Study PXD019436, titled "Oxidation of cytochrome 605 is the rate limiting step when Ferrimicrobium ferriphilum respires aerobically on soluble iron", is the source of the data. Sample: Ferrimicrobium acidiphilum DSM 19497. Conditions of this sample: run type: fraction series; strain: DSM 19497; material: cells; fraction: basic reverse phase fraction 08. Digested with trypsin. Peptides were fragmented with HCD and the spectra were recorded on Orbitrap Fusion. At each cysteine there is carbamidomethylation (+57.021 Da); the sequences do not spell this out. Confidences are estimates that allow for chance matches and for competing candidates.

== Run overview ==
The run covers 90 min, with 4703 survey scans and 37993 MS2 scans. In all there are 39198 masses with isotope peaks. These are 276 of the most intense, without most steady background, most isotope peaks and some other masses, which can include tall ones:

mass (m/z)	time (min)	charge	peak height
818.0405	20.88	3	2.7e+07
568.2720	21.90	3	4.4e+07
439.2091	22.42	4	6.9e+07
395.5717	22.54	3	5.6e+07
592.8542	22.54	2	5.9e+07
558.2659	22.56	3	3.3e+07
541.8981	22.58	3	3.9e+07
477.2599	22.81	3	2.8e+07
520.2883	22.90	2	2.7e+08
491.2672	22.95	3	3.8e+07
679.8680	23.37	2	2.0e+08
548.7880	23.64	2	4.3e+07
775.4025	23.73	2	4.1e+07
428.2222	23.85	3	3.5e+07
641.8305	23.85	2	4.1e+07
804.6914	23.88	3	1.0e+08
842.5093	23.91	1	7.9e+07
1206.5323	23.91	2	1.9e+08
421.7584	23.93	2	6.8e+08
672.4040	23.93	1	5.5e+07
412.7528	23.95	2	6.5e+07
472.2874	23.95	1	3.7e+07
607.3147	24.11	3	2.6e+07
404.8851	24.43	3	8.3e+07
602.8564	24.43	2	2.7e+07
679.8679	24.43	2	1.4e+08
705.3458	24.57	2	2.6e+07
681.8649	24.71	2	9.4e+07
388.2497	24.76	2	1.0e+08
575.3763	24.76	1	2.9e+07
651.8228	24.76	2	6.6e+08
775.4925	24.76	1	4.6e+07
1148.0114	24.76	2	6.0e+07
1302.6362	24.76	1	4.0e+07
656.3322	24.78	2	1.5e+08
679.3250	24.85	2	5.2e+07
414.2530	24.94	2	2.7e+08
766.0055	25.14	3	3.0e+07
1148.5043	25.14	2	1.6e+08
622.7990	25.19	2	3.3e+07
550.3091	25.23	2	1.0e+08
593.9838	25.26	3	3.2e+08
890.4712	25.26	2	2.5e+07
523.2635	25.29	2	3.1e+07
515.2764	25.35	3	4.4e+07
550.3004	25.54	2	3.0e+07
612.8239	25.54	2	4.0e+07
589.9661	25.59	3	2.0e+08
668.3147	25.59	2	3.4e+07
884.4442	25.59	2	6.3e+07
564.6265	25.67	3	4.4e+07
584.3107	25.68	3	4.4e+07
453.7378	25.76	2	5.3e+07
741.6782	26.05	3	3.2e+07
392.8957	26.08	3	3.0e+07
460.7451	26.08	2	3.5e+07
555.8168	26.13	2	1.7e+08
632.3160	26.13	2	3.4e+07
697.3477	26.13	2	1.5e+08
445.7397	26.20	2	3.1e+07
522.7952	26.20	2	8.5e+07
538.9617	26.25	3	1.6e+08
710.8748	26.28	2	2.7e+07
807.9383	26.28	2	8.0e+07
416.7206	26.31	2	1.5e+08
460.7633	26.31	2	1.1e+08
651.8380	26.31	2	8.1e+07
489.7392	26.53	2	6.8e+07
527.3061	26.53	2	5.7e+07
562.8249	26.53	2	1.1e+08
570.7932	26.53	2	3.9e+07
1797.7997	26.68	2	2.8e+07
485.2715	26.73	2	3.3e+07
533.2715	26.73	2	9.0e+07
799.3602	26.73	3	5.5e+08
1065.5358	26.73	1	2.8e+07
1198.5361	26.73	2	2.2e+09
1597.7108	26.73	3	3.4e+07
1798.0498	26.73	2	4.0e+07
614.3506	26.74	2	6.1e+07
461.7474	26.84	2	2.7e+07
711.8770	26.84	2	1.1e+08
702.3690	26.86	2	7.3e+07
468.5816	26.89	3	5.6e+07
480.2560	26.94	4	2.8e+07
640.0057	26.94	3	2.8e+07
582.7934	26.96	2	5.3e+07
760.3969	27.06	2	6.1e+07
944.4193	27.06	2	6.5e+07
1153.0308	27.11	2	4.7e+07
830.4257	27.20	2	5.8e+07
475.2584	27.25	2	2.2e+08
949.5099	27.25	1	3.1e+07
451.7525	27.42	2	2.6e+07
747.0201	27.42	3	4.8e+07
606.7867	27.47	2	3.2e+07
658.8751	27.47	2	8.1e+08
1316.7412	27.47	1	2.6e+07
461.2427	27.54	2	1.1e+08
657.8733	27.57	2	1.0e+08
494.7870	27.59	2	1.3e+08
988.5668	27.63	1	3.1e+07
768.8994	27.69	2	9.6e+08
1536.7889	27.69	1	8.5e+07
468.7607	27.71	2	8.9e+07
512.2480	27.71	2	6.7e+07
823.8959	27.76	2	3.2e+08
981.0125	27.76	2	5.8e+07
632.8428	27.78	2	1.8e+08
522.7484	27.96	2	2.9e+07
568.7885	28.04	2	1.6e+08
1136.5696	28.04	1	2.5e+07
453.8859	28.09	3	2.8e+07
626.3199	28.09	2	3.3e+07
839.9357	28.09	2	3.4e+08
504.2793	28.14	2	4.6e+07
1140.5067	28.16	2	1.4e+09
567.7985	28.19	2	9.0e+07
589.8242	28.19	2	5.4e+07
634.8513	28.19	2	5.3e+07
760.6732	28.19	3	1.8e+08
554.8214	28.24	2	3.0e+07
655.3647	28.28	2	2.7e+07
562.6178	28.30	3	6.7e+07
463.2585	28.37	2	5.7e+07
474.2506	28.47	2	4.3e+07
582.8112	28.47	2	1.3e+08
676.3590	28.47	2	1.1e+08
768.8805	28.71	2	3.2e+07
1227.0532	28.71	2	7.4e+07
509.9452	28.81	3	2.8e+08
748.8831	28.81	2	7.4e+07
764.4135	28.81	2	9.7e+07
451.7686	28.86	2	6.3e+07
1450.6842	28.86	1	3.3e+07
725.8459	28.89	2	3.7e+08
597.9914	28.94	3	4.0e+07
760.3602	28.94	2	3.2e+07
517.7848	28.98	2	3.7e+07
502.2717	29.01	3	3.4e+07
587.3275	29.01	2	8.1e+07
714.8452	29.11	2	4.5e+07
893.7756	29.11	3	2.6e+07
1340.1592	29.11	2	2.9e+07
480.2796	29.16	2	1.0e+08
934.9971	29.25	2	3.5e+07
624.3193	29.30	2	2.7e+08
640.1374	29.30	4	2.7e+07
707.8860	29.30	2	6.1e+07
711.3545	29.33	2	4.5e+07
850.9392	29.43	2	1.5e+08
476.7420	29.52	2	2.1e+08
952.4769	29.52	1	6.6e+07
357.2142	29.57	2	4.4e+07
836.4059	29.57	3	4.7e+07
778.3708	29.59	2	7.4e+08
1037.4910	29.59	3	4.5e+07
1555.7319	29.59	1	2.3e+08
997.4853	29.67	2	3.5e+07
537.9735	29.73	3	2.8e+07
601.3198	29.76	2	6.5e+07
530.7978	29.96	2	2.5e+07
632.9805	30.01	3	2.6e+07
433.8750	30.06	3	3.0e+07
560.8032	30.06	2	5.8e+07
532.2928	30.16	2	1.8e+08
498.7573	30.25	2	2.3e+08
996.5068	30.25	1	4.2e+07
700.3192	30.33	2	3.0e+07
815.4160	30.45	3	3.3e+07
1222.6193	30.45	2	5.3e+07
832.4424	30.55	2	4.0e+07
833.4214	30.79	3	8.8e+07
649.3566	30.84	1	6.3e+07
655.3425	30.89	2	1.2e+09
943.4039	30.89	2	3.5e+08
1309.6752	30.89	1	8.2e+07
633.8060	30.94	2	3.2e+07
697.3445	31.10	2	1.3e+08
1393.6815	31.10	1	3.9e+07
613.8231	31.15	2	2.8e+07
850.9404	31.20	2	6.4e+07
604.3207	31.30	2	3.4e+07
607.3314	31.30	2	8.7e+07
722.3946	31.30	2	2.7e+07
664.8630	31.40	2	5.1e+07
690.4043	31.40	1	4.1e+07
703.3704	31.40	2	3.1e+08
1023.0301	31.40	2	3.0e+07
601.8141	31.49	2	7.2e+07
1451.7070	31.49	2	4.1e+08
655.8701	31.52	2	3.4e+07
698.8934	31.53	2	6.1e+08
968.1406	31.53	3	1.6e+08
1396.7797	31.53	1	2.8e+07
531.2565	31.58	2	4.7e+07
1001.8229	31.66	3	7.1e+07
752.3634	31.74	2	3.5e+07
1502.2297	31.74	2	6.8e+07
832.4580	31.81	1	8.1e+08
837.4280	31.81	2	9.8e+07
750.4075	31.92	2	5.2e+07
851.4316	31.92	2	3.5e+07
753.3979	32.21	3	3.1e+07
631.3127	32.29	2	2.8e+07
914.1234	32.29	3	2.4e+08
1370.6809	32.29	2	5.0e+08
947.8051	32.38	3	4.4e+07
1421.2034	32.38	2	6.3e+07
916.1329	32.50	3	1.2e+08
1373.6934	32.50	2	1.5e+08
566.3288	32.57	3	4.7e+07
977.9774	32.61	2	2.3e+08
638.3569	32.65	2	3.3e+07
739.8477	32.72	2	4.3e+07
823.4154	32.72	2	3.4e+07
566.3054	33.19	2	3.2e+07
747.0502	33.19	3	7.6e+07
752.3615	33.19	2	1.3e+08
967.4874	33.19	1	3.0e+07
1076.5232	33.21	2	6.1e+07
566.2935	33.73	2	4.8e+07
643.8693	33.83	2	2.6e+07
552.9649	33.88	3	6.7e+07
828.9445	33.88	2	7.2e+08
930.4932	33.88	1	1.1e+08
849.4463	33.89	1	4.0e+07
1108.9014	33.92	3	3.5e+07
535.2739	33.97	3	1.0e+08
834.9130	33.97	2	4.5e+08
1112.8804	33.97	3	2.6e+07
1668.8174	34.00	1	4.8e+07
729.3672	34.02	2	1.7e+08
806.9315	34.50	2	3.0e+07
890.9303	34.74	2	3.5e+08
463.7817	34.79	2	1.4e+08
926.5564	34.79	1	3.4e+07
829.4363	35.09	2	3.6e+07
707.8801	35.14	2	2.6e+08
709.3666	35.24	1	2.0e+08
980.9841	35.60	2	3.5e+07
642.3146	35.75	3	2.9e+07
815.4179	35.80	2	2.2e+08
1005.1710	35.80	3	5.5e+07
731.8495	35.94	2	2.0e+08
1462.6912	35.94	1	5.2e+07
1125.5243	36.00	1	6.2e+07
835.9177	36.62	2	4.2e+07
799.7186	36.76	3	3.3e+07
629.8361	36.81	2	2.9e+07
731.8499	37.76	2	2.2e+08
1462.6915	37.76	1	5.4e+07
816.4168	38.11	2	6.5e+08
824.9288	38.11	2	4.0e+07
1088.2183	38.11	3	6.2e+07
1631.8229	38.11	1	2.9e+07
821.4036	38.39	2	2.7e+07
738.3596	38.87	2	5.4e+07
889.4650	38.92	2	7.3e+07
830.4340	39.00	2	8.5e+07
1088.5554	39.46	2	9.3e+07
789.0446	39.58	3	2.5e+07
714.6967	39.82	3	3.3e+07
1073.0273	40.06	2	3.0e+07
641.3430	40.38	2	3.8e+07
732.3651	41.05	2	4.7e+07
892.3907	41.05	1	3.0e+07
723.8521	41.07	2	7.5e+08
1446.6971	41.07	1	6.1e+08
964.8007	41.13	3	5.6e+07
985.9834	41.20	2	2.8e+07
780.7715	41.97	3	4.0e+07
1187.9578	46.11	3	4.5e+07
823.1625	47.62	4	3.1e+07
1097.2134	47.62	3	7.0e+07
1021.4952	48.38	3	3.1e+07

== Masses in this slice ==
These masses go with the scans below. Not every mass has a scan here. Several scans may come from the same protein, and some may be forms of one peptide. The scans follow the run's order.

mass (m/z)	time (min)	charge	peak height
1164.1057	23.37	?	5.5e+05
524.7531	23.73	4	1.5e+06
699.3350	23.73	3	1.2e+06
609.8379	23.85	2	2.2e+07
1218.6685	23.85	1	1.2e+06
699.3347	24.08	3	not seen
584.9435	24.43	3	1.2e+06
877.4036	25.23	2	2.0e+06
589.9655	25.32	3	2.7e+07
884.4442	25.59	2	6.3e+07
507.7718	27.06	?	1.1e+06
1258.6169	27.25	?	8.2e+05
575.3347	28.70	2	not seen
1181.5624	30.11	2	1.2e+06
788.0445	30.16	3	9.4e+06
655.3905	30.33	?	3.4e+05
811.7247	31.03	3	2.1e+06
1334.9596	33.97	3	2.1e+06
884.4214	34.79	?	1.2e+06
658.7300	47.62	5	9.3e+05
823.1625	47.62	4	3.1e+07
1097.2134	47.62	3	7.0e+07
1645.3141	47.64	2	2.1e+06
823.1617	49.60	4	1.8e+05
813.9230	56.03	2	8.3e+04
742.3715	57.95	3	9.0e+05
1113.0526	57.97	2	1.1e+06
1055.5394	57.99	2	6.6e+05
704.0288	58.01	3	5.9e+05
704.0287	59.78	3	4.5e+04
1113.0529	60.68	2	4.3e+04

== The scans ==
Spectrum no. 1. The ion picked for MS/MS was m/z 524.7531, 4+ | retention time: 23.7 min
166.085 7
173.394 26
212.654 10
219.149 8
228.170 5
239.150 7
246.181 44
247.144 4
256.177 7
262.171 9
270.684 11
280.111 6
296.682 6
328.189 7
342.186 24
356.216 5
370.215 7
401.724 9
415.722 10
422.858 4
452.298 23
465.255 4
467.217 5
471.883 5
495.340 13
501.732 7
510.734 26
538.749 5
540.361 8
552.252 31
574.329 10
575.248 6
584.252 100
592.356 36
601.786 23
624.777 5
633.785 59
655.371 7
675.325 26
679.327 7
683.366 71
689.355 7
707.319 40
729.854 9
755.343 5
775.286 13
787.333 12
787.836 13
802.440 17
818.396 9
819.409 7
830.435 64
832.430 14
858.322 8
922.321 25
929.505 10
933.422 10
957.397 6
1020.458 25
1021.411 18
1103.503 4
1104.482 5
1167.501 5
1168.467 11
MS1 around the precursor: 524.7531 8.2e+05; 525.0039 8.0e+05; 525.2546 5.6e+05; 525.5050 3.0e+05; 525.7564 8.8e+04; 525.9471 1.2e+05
Identified fragments:
mz,ion
584.25,y10 2+
683.37,b6
830.44,b7
633.79,y11 2+
246.18,y2
707.32,y12 2+
552.25,y10-CH4SO 2+
675.33,y12-CH4SO 2+
510.73,y9 2+
1020.46,y9
342.19,b6 2+
601.79,y11-CH4SO 2+
452.30,b4
802.44,a7
787.84,y13 2+ iso1
787.33,y13 2+
929.51,b8
574.33,y5
415.72,b7 2+
933.42,y8
818.40,y7
262.17,b5 2+
219.15,int(FV-CO)
655.37,a6
256.18,b2
689.36,y6
239.15,b2-NH3
501.73,y9-H2O 2+
575.25,y10-H2O 2+
1167.50,y10
471.88,y12 3+
467.22,y8 2+
624.78,y11-H2O 2+
228.17,y2-H2O
247.14,int(FV)
465.26,b8 2+
422.86,y11 3+
1103.50,y10-CH4SO
Best hit: VRPVACFVM(ox)SDEN(deam)GRDVK [98%]

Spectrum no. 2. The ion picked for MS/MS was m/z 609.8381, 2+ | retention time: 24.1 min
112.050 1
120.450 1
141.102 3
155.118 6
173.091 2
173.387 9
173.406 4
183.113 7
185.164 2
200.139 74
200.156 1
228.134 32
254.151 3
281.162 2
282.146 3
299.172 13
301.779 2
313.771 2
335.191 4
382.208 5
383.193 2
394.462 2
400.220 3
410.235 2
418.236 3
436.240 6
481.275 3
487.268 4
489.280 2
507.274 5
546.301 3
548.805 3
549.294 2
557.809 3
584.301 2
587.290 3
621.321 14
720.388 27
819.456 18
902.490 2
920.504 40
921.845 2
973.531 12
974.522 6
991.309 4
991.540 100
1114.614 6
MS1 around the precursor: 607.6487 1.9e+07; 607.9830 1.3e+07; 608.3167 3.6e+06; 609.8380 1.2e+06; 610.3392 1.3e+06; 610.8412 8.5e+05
Identified fragments:
mz,ion
991.54,y10
200.14,a2
920.50,y9
228.13,b2
720.39,y7
819.46,y8
621.32,y6
299.17,b3
973.53,y10-H2O
974.52,y10-NH3
436.24,y4
382.21,b4-H2O
507.27,y5
335.19,y3
487.27,y10-H2O 2+
481.28,b5-H2O
282.15,b3-NH3
400.22,b4
383.19,b4-NH3
410.24,y8 2+
902.49,y9-H2O
281.16,b3-H2O
173.09,int(AT)
Best hit: NIATVVNATSTK [99%]

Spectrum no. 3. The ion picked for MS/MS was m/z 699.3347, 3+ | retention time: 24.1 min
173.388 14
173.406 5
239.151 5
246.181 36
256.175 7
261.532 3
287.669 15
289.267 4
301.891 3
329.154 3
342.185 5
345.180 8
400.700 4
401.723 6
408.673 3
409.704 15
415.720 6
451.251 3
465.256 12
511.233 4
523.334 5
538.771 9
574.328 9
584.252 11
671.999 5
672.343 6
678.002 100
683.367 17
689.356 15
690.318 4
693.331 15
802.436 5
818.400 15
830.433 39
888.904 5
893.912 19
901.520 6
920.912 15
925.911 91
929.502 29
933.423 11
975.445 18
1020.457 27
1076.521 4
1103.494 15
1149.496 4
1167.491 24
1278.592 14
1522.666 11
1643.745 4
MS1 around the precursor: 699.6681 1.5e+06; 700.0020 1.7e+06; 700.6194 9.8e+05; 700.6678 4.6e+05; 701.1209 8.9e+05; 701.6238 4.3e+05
The same neutral mass as scan 1, in a different charge state and at about the same time. Shared peaks include that scan's y2, y5, y6, y7, y8, y9, y10 and y10 2+.
Identified fragments:
mz,ion
678.00,precursor-CH4SO 3+
925.91,b16 2+
830.43,b7
246.18,y2
929.50,b8
1020.46,y9
1167.49,y10
975.45,b17 2+
683.37,b6
287.67,y5 2+
689.36,y6
693.33,precursor-H2O 3+
920.91,y16 2+
1103.49,y10-CH4SO
818.40,y7
409.70,y7 2+
1278.59,b11
465.26,b8 2+
584.25,y10 2+
1522.67,b13
933.42,y8
574.33,y5
538.77,b9 2+
345.18,y6 2+
256.18,b2
415.72,b7 2+
239.15,b2-NH3
523.33,b5
342.19,b6 2+
802.44,a7
400.70,y7-H2O 2+
329.15,int(N(deam)GR)
Best hit: VRPVACFVM(ox)SDEN(deam)GRDVK [99%]

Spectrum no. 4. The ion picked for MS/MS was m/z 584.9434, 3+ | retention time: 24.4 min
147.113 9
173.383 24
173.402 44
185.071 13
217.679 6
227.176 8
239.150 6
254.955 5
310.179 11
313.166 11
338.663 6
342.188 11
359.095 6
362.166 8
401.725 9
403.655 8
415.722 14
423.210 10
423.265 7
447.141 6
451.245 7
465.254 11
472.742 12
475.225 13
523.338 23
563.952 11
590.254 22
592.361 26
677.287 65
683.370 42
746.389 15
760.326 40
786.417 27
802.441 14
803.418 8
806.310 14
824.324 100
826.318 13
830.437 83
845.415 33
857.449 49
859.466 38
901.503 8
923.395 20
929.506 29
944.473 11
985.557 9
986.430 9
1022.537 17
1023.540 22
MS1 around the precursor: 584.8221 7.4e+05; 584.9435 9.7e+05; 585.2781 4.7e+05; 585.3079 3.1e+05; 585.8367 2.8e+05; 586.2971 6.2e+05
Against scan 3, this peptide measures about 343.17 Da lighter. Shared peaks include scan 3's b5, b6, b6 2+, b7, b7 2+, b8 and b8 2+. Moved by the same mass: scan 3's y7 to 475.23 (y4 here), y8 to 590.25 (y5 here), y9 to 677.29 (y6 here), y10 to 824.32 (y7 here).
Identified fragments:
mz,ion
824.32,y7
830.44,b7
677.29,y6
683.37,b6
760.33,y7-CH4SO
929.51,b8
523.34,b5
590.25,y5
923.40,y8
802.44,a7
806.31,y7-H2O
415.72,b7 2+
475.23,y4
465.25,b8 2+
342.19,b6 2+
239.15,b2-NH3
Best hit: VRPVACFVM(ox)SDENGR [99%]

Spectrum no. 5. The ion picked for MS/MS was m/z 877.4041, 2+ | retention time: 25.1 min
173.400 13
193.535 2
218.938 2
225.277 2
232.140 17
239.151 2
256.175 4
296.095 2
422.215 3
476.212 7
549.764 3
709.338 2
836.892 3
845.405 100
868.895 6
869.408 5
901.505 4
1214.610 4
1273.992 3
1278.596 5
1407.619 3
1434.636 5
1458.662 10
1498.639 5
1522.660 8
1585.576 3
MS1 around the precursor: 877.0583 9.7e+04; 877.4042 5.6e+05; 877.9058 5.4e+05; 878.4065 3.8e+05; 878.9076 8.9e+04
Against scan 3, this peptide measures about 342.19 Da lighter. Shared peaks include that scan's b2, b11 and b13. Moved by the same mass: scan 3's y5 to 232.14 (y2 here), y7 to 476.21 (y4 here).
Identified fragments:
mz,ion
845.41,precursor-CH4SO 2+
232.14,y2
1458.66,b13-CH4SO
1522.66,b13
476.21,y4
868.90,precursor-NH3 2+
1434.64,y13-CH4SO
1278.60,b11
1498.64,y13
256.18,b2
1407.62,b12
239.15,b2-NH3
Best hit: VRPVACFVM(ox)SDEN(deam)GR [80%]; something unlisted [20%]

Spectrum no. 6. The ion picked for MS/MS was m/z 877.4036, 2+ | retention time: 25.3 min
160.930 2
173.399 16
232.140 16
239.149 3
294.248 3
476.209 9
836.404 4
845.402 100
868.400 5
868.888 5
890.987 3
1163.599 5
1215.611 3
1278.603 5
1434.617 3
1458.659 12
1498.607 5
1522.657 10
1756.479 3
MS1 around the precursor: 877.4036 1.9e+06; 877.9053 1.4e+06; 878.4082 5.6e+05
Compared with scan 3, the neutral mass is about 342.19 Da lighter. The peaks in common include that scan's b11 and b13. Moved by the same mass: scan 3's y5 to 232.14 (y2 here), y7 to 476.21 (y4 here).
Identified fragments:
mz,ion
845.40,precursor-CH4SO 2+
232.14,y2
1458.66,b13-CH4SO
1522.66,b13
476.21,y4
1278.60,b11
868.40,precursor-H2O 2+
1498.61,y13
868.89,precursor-NH3 2+
239.15,b2-NH3
Best hit: VRPVACFVM(ox)SDEN(deam)GR [55%]; something unlisted [45%]

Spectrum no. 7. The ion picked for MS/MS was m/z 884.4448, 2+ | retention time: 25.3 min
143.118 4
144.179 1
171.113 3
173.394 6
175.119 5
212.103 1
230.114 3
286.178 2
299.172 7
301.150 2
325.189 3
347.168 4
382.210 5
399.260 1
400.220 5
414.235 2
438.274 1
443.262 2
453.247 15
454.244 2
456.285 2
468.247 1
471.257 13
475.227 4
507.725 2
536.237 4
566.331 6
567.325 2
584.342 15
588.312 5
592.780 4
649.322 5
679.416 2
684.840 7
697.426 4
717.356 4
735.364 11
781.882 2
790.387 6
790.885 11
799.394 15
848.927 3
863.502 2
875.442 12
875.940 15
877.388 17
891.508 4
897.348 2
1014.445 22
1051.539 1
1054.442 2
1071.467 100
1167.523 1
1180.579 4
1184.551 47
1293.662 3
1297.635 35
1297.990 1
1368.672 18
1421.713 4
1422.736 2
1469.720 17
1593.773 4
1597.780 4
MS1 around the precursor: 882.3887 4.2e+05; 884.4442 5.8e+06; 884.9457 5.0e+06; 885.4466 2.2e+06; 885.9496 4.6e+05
Identified fragments:
mz,ion
1071.47,y9
1184.55,y10
1297.64,y11
1014.45,y8
1368.67,y12
1469.72,y13
877.39,y7
799.39,y14 2+
875.94,precursor-NH3 2+
453.25,b5-H2O
584.34,b6
471.26,b5
875.44,precursor-H2O 2+
790.89,y14-NH3 2+
735.36,y13 2+
299.17,b3
684.84,y12 2+
790.39,y14-H2O 2+
566.33,b6-H2O
400.22,b4
175.12,y1
588.31,y5
649.32,y11 2+
382.21,b4-H2O
1180.58,b11
697.43,b7
1593.77,b15
592.78,y10 2+
475.23,y4
143.12,a2
536.24,y9 2+
347.17,y3
717.36,y6
1421.71,b13
891.51,b9
1597.78,y14
171.11,b2
848.93,y15 2+
230.11,int(QT)
1293.66,b12
1054.44,y9-NH3
443.26,a5
679.42,b7-H2O
286.18,int(TAL)
301.15,int(QTA)
507.73,y8 2+
414.24,int(QTAL)
1051.54,b10
212.10,int(QT-H2O)
1167.52,y10-NH3
399.26,int(TALI)
Best hit: AVQTALIGHCELQGN(deam)R [98%]

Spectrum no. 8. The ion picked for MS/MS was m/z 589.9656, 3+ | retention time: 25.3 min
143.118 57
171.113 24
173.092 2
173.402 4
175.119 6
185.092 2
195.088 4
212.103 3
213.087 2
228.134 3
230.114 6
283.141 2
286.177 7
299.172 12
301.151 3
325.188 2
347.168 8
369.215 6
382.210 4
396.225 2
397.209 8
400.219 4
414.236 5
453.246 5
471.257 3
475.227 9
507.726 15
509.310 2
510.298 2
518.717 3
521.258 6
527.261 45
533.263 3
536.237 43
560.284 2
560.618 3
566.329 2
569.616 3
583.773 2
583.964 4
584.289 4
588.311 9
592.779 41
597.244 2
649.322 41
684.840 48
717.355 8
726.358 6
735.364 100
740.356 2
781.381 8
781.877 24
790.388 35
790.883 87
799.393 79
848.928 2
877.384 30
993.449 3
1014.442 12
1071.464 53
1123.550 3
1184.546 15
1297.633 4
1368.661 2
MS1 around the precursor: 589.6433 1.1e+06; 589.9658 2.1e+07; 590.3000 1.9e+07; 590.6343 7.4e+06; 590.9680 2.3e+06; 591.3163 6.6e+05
The same neutral mass as scan 7, at another charge and at about the same time. The peaks in common include that scan's y10 2+, y11, y11 2+, y12, y12 2+, y13 2+, y14 2+ and y15 2+.
Identified fragments:
mz,ion
735.36,y13 2+
790.88,y14-NH3 2+
799.39,y14 2+
143.12,a2
1071.46,y9
684.84,y12 2+
536.24,y9 2+
649.32,y11 2+
592.78,y10 2+
790.39,y14-H2O 2+
877.38,y7
171.11,b2
507.73,y8 2+
1184.55,y10
299.17,b3
1014.44,y8
475.23,y4
588.31,y5
717.36,y6
347.17,y3
286.18,int(TAL)
726.36,y13-H2O 2+
175.12,y1
230.11,int(QT)
414.24,int(QTAL)
453.25,b5-H2O
583.96,precursor-H2O 3+
1297.63,y11
400.22,b4
195.09,int(GH)
382.21,b4-H2O
584.29,precursor-NH3 3+
212.10,int(QT-H2O)
228.13,int(VQ)
471.26,b5
301.15,int(QTA)
533.26,y14 3+
173.09,int(TA)
1368.66,y12
283.14,int(QTA-H2O)
848.93,y15 2+
566.33,b6-H2O
583.77,y10-H2O 2+
Best hit: AVQTALIGHCELQGN(deam)R [90%]

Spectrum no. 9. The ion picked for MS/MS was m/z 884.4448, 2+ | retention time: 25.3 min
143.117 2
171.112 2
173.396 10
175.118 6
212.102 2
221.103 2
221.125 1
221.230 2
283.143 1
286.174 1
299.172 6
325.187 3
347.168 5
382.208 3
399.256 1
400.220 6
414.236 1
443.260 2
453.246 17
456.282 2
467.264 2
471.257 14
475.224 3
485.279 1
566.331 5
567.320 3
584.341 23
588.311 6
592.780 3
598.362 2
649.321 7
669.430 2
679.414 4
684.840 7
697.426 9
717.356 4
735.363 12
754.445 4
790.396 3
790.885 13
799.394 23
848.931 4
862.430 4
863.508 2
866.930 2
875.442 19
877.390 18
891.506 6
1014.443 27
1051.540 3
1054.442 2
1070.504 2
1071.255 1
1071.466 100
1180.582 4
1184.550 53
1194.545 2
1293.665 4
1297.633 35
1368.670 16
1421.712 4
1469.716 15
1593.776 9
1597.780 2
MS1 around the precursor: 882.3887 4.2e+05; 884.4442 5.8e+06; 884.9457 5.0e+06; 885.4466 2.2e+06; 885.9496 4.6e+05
Same precursor as scan 7 and at about the same time. Shared peaks include that scan's y11 2+, y12, y12 2+, y13, y13 2+, y14, y14 2+ and y15 2+.
Identified fragments:
mz,ion
1071.47,y9
1184.55,y10
1297.63,y11
1014.44,y8
584.34,b6
799.39,y14 2+
875.44,precursor-H2O 2+
877.39,y7
453.25,b5-H2O
1368.67,y12
1469.72,y13
471.26,b5
790.89,y14-NH3 2+
735.36,y13 2+
1593.78,b15
697.43,b7
684.84,y12 2+
649.32,y11 2+
400.22,b4
588.31,y5
175.12,y1
299.17,b3
891.51,b9
566.33,b6-H2O
347.17,y3
1180.58,b11
1293.67,b12
1421.71,b13
848.93,y15 2+
679.41,b7-H2O
717.36,y6
754.45,b8
592.78,y10 2+
475.22,y4
382.21,b4-H2O
1051.54,b10
567.32,b6-NH3
1597.78,y14
669.43,a7
171.11,b2
863.51,a9
143.12,a2
443.26,a5
1054.44,y9-NH3
286.17,int(TAL)
414.24,int(QTAL)
Best hit: AVQTALIGHCELQGN(deam)R [98%]

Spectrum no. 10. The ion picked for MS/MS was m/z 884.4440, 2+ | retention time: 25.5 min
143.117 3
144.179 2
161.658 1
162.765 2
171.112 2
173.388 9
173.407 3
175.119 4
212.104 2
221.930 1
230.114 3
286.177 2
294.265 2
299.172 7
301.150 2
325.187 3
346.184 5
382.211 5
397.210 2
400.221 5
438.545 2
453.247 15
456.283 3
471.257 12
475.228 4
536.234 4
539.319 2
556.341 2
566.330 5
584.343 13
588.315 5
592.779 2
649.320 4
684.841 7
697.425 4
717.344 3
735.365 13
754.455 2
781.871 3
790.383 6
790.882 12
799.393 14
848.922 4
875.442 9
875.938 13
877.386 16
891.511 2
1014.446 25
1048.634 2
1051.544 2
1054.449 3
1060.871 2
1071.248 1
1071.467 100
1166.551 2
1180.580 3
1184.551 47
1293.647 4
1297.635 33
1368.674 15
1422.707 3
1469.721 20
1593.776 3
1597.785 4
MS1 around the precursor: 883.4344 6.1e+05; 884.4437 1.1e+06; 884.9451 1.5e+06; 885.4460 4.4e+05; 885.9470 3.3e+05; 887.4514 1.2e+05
Same neutral mass as scan 8, at another charge and at about the same time. A modification may sit on another residue here, which would move the fragments between the two sites. The peaks in common include that scan's y10 2+, y11, y11 2+, y12, y12 2+, y13 2+, y14 2+ and y15 2+.
Identified fragments:
mz,ion
1071.47,y9
1184.55,y10
1297.64,y11
1014.45,y8
1469.72,y13
877.39,y7
1368.67,y12
453.25,b5-H2O
799.39,y14 2+
584.34,b6
735.37,y13 2+
875.94,precursor-NH3 2+
790.88,y14-NH3 2+
471.26,b5
875.44,precursor-H2O 2+
684.84,y12 2+
299.17,b3
790.38,y14-H2O 2+
382.21,b4-H2O
346.18,y3
566.33,b6-H2O
588.32,y5
400.22,b4
697.43,b7
649.32,y11 2+
848.92,y15 2+
175.12,y1
536.23,y9 2+
1597.79,y14
475.23,y4
1422.71,b13
1593.78,b15
1180.58,b11
230.11,int(QT)
1054.45,y9-NH3
143.12,a2
592.78,y10 2+
891.51,b9
301.15,int(QTA)
1166.55,y10-H2O
1051.54,b10
171.11,b2
286.18,int(TAL)
754.46,b8
212.10,int(QT-H2O)
Best hit: AVQTALIGHCELQ(deam)GNR [99%]

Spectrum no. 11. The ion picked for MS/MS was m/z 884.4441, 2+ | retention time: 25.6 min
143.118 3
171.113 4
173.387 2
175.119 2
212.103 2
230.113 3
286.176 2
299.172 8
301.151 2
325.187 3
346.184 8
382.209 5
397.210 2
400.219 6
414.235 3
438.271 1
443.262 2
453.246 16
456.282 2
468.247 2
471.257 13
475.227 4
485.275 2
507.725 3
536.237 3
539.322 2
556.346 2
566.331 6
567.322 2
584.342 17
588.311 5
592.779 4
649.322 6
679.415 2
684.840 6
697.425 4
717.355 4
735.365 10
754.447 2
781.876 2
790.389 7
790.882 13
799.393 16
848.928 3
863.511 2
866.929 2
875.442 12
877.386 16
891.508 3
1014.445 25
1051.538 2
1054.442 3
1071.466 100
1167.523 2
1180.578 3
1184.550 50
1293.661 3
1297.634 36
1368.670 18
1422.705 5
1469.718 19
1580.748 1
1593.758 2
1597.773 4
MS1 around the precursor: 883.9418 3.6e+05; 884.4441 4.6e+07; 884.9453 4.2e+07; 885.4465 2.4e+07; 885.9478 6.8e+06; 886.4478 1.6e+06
Same precursor as scan 10 and at about the same time. Recurring here: that scan's y11 2+, y12, y12 2+, y13, y13 2+, y14, y14 2+ and y15 2+.
Identified fragments:
mz,ion
1071.47,y9
1184.55,y10
1297.63,y11
1014.45,y8
1469.72,y13
1368.67,y12
584.34,b6
877.39,y7
453.25,b5-H2O
799.39,y14 2+
471.26,b5
790.88,y14-NH3 2+
875.44,precursor-H2O 2+
735.37,y13 2+
346.18,y3
299.17,b3
790.39,y14-H2O 2+
649.32,y11 2+
684.84,y12 2+
566.33,b6-H2O
400.22,b4
382.21,b4-H2O
588.31,y5
1422.71,b13
475.23,y4
717.36,y6
697.43,b7
592.78,y10 2+
1597.77,y14
171.11,b2
143.12,a2
891.51,b9
848.93,y15 2+
1180.58,b11
1054.44,y9-NH3
414.24,int(QTAL)
1293.66,b12
230.11,int(QT)
536.24,y9 2+
507.73,y8 2+
443.26,a5
175.12,y1
212.10,int(QT-H2O)
679.42,b7-H2O
1051.54,b10
301.15,int(QTA)
556.35,a6
754.45,b8
1593.76,b15
286.18,int(TAL)
1167.52,y10-NH3
863.51,a9
1580.75,y14-NH3
Best hit: AVQTALIGHCELQ(deam)GNR [99%]

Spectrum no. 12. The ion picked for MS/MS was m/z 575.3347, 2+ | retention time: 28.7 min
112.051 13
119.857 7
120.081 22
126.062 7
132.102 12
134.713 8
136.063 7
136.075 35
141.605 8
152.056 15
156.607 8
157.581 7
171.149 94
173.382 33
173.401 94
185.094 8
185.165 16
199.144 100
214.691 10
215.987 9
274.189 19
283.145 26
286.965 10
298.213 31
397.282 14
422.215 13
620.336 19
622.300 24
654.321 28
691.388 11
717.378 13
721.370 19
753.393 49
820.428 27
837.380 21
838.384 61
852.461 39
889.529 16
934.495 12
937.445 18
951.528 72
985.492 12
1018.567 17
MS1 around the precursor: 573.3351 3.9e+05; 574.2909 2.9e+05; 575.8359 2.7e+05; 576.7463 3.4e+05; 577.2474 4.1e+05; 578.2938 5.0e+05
Identified fragments:
mz,ion
199.14,b2
171.15,a2
951.53,y9
753.39,y7
852.46,y8
298.21,b3
654.32,y6
1018.57,b10
889.53,b9
397.28,b4
422.22,int(VGHQ)
934.50,y9-NH3
132.10,y1
Best hit: VVVVVGHQAEL [99%]

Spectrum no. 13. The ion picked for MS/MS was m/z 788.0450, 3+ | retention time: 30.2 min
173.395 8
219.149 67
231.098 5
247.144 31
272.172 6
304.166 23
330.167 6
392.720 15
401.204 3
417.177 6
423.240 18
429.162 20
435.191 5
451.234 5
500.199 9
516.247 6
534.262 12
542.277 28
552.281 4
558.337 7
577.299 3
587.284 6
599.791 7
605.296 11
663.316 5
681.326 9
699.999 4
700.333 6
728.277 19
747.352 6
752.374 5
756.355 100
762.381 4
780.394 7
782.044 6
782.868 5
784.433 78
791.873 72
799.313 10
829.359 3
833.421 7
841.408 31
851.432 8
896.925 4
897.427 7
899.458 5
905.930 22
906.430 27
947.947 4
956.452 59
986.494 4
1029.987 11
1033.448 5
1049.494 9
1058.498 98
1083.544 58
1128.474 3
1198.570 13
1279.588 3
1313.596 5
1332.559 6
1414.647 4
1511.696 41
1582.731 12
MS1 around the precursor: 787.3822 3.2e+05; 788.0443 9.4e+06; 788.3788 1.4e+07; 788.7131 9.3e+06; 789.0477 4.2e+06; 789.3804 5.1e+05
Identified fragments:
mz,ion
756.36,y14 2+
1058.50,y20 2+
784.43,y7
791.87,y15 2+
219.15,a2
956.45,y18 2+
1083.54,y10
1511.70,y14
841.41,y16 2+
247.14,b2
542.28,y10 2+
906.43,y17 2+ iso1
304.17,b3
905.93,y17 2+
429.16,int(PTDD)
423.24,a4
392.72,y7 2+
1198.57,y11
1582.73,y15
1029.99,y19 2+
681.33,b6
1049.49,y20-H2O 2+
851.43,b8
897.43,y17-H2O 2+ iso1
558.34,y5
599.79,y11 2+
833.42,b8-H2O
780.39,b7
782.04,precursor-H2O 3+
330.17,int(TEV)
747.35,y14-H2O 2+
272.17,y2
435.19,int(GFTE)
1313.60,y12
899.46,y8
782.87,y15-H2O 2+
663.32,b6-H2O
231.10,int(TE)
451.23,b4
986.49,y9
896.93,y17-H2O 2+
552.28,b5
947.95,y18-NH3 2+
1414.65,y13
762.38,b7-H2O
1279.59,b12
401.20,int(TEVA)
Best hit: FVGFTEVAPTDDPSDPEGTKPR [99%]

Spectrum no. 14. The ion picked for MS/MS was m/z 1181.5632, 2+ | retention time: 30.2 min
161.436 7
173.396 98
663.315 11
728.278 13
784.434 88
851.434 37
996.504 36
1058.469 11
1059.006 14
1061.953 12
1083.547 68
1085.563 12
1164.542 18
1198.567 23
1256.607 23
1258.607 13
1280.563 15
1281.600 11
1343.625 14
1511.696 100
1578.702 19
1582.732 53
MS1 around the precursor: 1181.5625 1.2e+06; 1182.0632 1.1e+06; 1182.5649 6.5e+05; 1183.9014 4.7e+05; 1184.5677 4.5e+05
Same neutral mass as scan 13, in a different charge state and at about the same time. Shared peaks include that scan's b8, y7, y10, y11, y14 and y15.
Identified fragments:
mz,ion
1511.70,y14
784.43,y7
1083.55,y10
1582.73,y15
851.43,b8
1198.57,y11
1578.70,b15
1164.54,b11
663.32,b6-H2O
Best hit: FVGFTEVAPTDDPSDPEGTKPR [60%]; something unlisted [40%]

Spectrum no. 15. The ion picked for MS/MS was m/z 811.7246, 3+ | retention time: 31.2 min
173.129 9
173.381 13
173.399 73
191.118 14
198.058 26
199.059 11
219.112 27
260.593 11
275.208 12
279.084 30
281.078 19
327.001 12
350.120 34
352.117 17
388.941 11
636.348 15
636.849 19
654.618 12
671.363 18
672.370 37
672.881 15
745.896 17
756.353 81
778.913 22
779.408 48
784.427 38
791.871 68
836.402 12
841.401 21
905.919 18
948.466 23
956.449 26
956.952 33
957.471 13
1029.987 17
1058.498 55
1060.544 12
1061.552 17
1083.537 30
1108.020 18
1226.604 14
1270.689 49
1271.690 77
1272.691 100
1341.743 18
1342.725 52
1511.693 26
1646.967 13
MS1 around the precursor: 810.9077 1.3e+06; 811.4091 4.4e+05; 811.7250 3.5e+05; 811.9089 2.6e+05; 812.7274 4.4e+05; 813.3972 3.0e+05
Against scan 13, this peptide measures about 71.04 Da heavier. Recurring here: that scan's y14, y14 2+, y15 2+, y16 2+, y17 2+, y18 2+, y19 2+ and y20 2+.
Identified fragments:
mz,ion
756.35,y14 2+
791.87,y15 2+
1058.50,y20 2+
784.43,y7
956.95,y18 2+ iso1
1083.54,y10
219.11,b2
1511.69,y14
956.45,y18 2+
841.40,y16 2+
1108.02,y21 2+
905.92,y17 2+
1029.99,y19 2+
191.12,a2
Best hit: AFVGFTEVAPTDDPSDPEGTKPR [90%]

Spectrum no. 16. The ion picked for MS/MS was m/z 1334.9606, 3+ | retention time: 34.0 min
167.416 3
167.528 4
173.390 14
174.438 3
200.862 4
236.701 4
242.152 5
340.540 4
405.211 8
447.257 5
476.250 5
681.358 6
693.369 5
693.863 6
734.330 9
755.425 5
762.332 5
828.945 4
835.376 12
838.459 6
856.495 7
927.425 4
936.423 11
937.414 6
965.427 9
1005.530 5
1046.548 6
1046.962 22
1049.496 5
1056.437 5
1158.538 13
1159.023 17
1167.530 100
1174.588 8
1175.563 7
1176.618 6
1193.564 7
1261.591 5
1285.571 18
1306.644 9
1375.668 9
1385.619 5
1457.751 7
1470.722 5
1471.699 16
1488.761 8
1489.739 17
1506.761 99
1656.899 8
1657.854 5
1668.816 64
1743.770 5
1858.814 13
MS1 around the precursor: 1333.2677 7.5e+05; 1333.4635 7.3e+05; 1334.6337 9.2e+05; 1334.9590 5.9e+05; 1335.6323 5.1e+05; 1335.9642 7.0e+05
Identified fragments: no ion series assigned
Best hit: no reliable match

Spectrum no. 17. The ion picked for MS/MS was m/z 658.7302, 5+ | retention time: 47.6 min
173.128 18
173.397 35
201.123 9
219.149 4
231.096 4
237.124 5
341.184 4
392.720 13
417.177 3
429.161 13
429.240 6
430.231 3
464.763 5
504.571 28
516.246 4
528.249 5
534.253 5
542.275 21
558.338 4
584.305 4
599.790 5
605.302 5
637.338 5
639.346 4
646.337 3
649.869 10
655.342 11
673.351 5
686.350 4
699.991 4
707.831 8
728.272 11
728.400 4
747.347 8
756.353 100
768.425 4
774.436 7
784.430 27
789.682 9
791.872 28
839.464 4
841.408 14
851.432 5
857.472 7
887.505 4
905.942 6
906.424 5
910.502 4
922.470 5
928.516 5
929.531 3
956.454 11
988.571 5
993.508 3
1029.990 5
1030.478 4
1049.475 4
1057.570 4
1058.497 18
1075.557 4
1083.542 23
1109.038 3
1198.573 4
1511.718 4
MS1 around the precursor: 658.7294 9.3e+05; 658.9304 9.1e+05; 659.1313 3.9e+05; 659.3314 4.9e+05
Relative to scan 15, the neutral mass is about 856.46 Da heavier. Recurring here: that scan's y10, y14, y14 2+, y15 2+, y16 2+, y18 2+, y19 2+ and y20 2+.
Identified fragments:
mz,ion
756.35,y14 2+
791.87,y15 2+
504.57,y14 3+
784.43,y7
1083.54,y10
542.28,y10 2+
173.13,a2
1058.50,y20 2+
841.41,y16 2+
392.72,y7 2+
429.16,int(PTDD)
655.34,b8-H2O
956.45,y18 2+
201.12,b2
747.35,y14-H2O 2+
707.83,y13 2+
857.47,b10
905.94,y17 2+
528.25,y15 3+
673.35,b8
599.79,y11 2+
928.52,b11
1029.99,y19 2+
1511.72,y14
1057.57,b12-H2O
839.46,b10-H2O
558.34,y5
768.43,b9-H2O
584.31,b7-H2O
231.10,int(TE)
1198.57,y11
341.18,b4-H2O
910.50,b11-H2O
430.23,b5
Best hit: SLSAAATAIAAFVGFTEVAPTDDPSDPEGTKPR [99%]

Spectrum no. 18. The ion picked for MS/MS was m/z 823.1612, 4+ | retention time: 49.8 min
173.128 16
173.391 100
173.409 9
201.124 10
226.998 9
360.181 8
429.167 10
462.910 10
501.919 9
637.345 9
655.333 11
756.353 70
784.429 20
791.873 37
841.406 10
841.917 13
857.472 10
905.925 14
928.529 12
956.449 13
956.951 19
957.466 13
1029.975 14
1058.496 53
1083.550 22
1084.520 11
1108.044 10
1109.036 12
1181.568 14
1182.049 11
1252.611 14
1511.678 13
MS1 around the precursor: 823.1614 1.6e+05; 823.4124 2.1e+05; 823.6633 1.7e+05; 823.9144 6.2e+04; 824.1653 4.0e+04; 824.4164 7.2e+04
Same neutral mass as scan 17, at another charge, but 2 min later. Shared peaks include scan 17's y10, y14 2+, y15 2+, y16 2+, y17 2+, y18 2+, y19 2+ and y20 2+.
Identified fragments:
mz,ion
756.35,y14 2+
1058.50,y20 2+
791.87,y15 2+
1083.55,y10
784.43,y7
956.95,y18 2+ iso1
173.13,a2
905.93,y17 2+
1252.61,y24 2+
1029.98,y19 2+
1181.57,y22 2+
956.45,y18 2+
1511.68,y14
655.33,b8-H2O
1108.04,y21 2+
857.47,b10
841.41,y16 2+
201.12,b2
Best hit: SLSAAATAIAAFVGFTEVAPTDDPSDPEGTKPR [90%]

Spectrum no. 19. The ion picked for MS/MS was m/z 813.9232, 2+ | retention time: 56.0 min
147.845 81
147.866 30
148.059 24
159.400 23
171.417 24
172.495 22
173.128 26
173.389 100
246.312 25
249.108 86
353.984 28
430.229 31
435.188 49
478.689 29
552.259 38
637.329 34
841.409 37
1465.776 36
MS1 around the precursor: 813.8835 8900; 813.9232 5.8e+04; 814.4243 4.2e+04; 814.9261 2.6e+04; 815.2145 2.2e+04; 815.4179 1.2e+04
Identified fragments:
mz,ion
249.11,y2
435.19,y4-H2O
841.41,y8
430.23,b5
173.13,a2
148.06,y1
Best hit: SLSAAATAIAAFVGFTE [90%]

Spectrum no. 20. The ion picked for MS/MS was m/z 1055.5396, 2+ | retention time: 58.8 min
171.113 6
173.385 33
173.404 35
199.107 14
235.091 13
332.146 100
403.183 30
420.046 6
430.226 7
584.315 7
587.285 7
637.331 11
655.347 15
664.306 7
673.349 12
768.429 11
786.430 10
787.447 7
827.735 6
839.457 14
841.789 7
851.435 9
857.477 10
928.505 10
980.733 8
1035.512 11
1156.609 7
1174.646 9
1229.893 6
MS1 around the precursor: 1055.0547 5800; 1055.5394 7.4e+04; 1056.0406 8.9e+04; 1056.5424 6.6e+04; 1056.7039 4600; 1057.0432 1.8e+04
Compared with scan 17, this peptide measures about 1179.55 Da lighter. The peaks in common include that scan's b5, b8, b10 and b11.
Identified fragments:
mz,ion
332.15,y3
403.18,y4
655.35,b8-H2O
199.11,int(PT)
839.46,b10-H2O
235.09,y2
673.35,b8
768.43,b9-H2O
1035.51,y10
857.48,b10
928.51,b11
786.43,b9
1174.65,b13
584.32,b7-H2O
430.23,b5
171.11,int(VA)
Best hit: SLSAAATAIAAFVGFTEVAPTD [90%]

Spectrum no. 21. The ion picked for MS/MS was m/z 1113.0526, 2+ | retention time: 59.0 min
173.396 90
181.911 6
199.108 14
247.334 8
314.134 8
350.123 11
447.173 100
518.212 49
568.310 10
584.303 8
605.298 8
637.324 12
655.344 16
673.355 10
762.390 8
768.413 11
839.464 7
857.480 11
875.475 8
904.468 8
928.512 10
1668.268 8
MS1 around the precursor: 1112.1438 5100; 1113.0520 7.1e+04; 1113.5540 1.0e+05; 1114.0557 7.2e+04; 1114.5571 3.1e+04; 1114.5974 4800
Against scan 20, the neutral mass is about 115.03 Da heavier. The two peak together, so the shorter may have broken off the longer in the ion source. The peaks in common include scan 20's b8, b10 and b11. Shifted by that mass: scan 20's y2 to 350.12 (y3 here), y3 to 447.17 (y4 here), y4 to 518.21 (y5 here).
Identified fragments:
mz,ion
447.17,y4
518.21,y5
655.34,b8-H2O
199.11,int(PT)
350.12,y3
857.48,b10
673.36,b8
928.51,b11
314.13,int(PTD)
584.30,b7-H2O
839.46,b10-H2O
Best hit: SLSAAATAIAAFVGFTEVAPTDD [90%]

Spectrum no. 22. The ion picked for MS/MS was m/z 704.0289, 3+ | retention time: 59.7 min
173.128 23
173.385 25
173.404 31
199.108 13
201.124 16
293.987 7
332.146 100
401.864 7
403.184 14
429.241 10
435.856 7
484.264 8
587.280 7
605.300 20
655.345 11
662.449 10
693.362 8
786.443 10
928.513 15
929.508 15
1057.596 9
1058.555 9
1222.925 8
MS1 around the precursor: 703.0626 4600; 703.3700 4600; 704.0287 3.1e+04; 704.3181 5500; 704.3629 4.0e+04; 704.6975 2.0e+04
The same neutral mass as scan 20, at another charge. Shared peaks include that scan's b9, b11, y3 and y4.
Identified fragments:
mz,ion
332.15,y3
173.13,a2
201.12,b2
929.51,b11 iso1
928.51,b11
403.18,y4
199.11,int(PT)
655.35,b8-H2O
786.44,b9
Best hit: SLSAAATAIAAFVGFTEVAPTD [60%]; something unlisted [40%]

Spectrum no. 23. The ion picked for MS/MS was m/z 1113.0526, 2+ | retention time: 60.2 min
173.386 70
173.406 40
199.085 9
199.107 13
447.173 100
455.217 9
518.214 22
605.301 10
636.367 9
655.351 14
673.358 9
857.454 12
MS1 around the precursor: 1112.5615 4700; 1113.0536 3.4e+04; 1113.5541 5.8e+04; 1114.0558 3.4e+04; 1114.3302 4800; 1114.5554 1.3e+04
The same precursor as scan 21. The peaks in common include that scan's b8, y4 and y5.
Identified fragments:
mz,ion
447.17,y4
518.21,y5
655.35,b8-H2O
199.11,int(PT)
673.36,b8
Best hit: SLSAAATAIAAFVGFTEVAPTDD [60%]; something unlisted [40%]

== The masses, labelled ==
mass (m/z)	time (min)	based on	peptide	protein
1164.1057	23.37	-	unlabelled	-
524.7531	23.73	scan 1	VRPVACFVM(ox)SDEN(deam)GRDVK	ppa
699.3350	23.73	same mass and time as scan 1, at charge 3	VRPVACFVM(ox)SDEN(deam)GRDVK	ppa
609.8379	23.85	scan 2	NIATVVNATSTK	Phage tail sheath protein (A0A0D8FR14)
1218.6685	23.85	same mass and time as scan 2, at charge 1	NIATVVNATSTK	Phage tail sheath protein (A0A0D8FR14)
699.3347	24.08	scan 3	VRPVACFVM(ox)SDEN(deam)GRDVK	ppa
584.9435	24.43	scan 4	VRPVACFVM(ox)SDENGR	ppa
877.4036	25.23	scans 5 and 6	VRPVACFVM(ox)SDEN(deam)GR (uncertain)	ppa, if the peptide is right
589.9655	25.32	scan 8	AVQTALIGHCELQGN(deam)R	Phage tail sheath protein (A0A0D8FR14)
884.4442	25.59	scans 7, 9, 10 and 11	AVQTALIGHCELQ(deam)GNR	Phage tail sheath protein (A0A0D8FR14)
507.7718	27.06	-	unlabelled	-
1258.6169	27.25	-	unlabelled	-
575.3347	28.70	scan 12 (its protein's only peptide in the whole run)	VVVVVGHQAEL	glmU2 (rests on one peptide)
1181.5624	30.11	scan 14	FVGFTEVAPTDDPSDPEGTKPR (uncertain)	Phage tail sheath protein (A0A0D8FR14), if the peptide is right
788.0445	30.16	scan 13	FVGFTEVAPTDDPSDPEGTKPR	Phage tail sheath protein (A0A0D8FR14)
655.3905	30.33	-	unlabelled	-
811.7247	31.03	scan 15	AFVGFTEVAPTDDPSDPEGTKPR	Phage tail sheath protein (A0A0D8FR14)
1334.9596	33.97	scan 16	unlabelled	-
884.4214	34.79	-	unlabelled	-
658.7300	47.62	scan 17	SLSAAATAIAAFVGFTEVAPTDDPSDPEGTKPR	Phage tail sheath protein (A0A0D8FR14)
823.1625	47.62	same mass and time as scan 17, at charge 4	SLSAAATAIAAFVGFTEVAPTDDPSDPEGTKPR	Phage tail sheath protein (A0A0D8FR14)
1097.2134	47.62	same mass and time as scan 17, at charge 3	SLSAAATAIAAFVGFTEVAPTDDPSDPEGTKPR	Phage tail sheath protein (A0A0D8FR14)
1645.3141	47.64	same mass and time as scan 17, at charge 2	SLSAAATAIAAFVGFTEVAPTDDPSDPEGTKPR	Phage tail sheath protein (A0A0D8FR14)
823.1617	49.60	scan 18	SLSAAATAIAAFVGFTEVAPTDDPSDPEGTKPR	Phage tail sheath protein (A0A0D8FR14)
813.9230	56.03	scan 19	SLSAAATAIAAFVGFTE	Phage tail sheath protein (A0A0D8FR14)
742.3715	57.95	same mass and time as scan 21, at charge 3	SLSAAATAIAAFVGFTEVAPTDD	Phage tail sheath protein (A0A0D8FR14)
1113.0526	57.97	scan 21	SLSAAATAIAAFVGFTEVAPTDD	Phage tail sheath protein (A0A0D8FR14)
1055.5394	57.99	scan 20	SLSAAATAIAAFVGFTEVAPTD	Phage tail sheath protein (A0A0D8FR14)
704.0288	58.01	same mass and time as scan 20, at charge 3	SLSAAATAIAAFVGFTEVAPTD	Phage tail sheath protein (A0A0D8FR14)
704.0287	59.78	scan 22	SLSAAATAIAAFVGFTEVAPTD (uncertain)	Phage tail sheath protein (A0A0D8FR14), if the peptide is right
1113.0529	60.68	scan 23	SLSAAATAIAAFVGFTEVAPTDD (uncertain)	Phage tail sheath protein (A0A0D8FR14), if the peptide is right

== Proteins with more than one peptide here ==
- Scans 1, 3 and 4: 2 peptides of Inorganic pyrophosphatase (ppa, A0A0D8FST2). These scans cover residues 75-92 of its 160 residues. Scans 5 and 6 may belong here too.
- Scans 2, 7, 8, 9, 10, 11, 13, 15, 17, 18, 19, 20 and 21: 8 peptides of Phage tail sheath protein (FEAC_28460, A0A0D8FR14). These scans cover residues 20-52, 171-182 and 269-284 of its 521 residues. Scans 14, 22 and 23 may belong here too.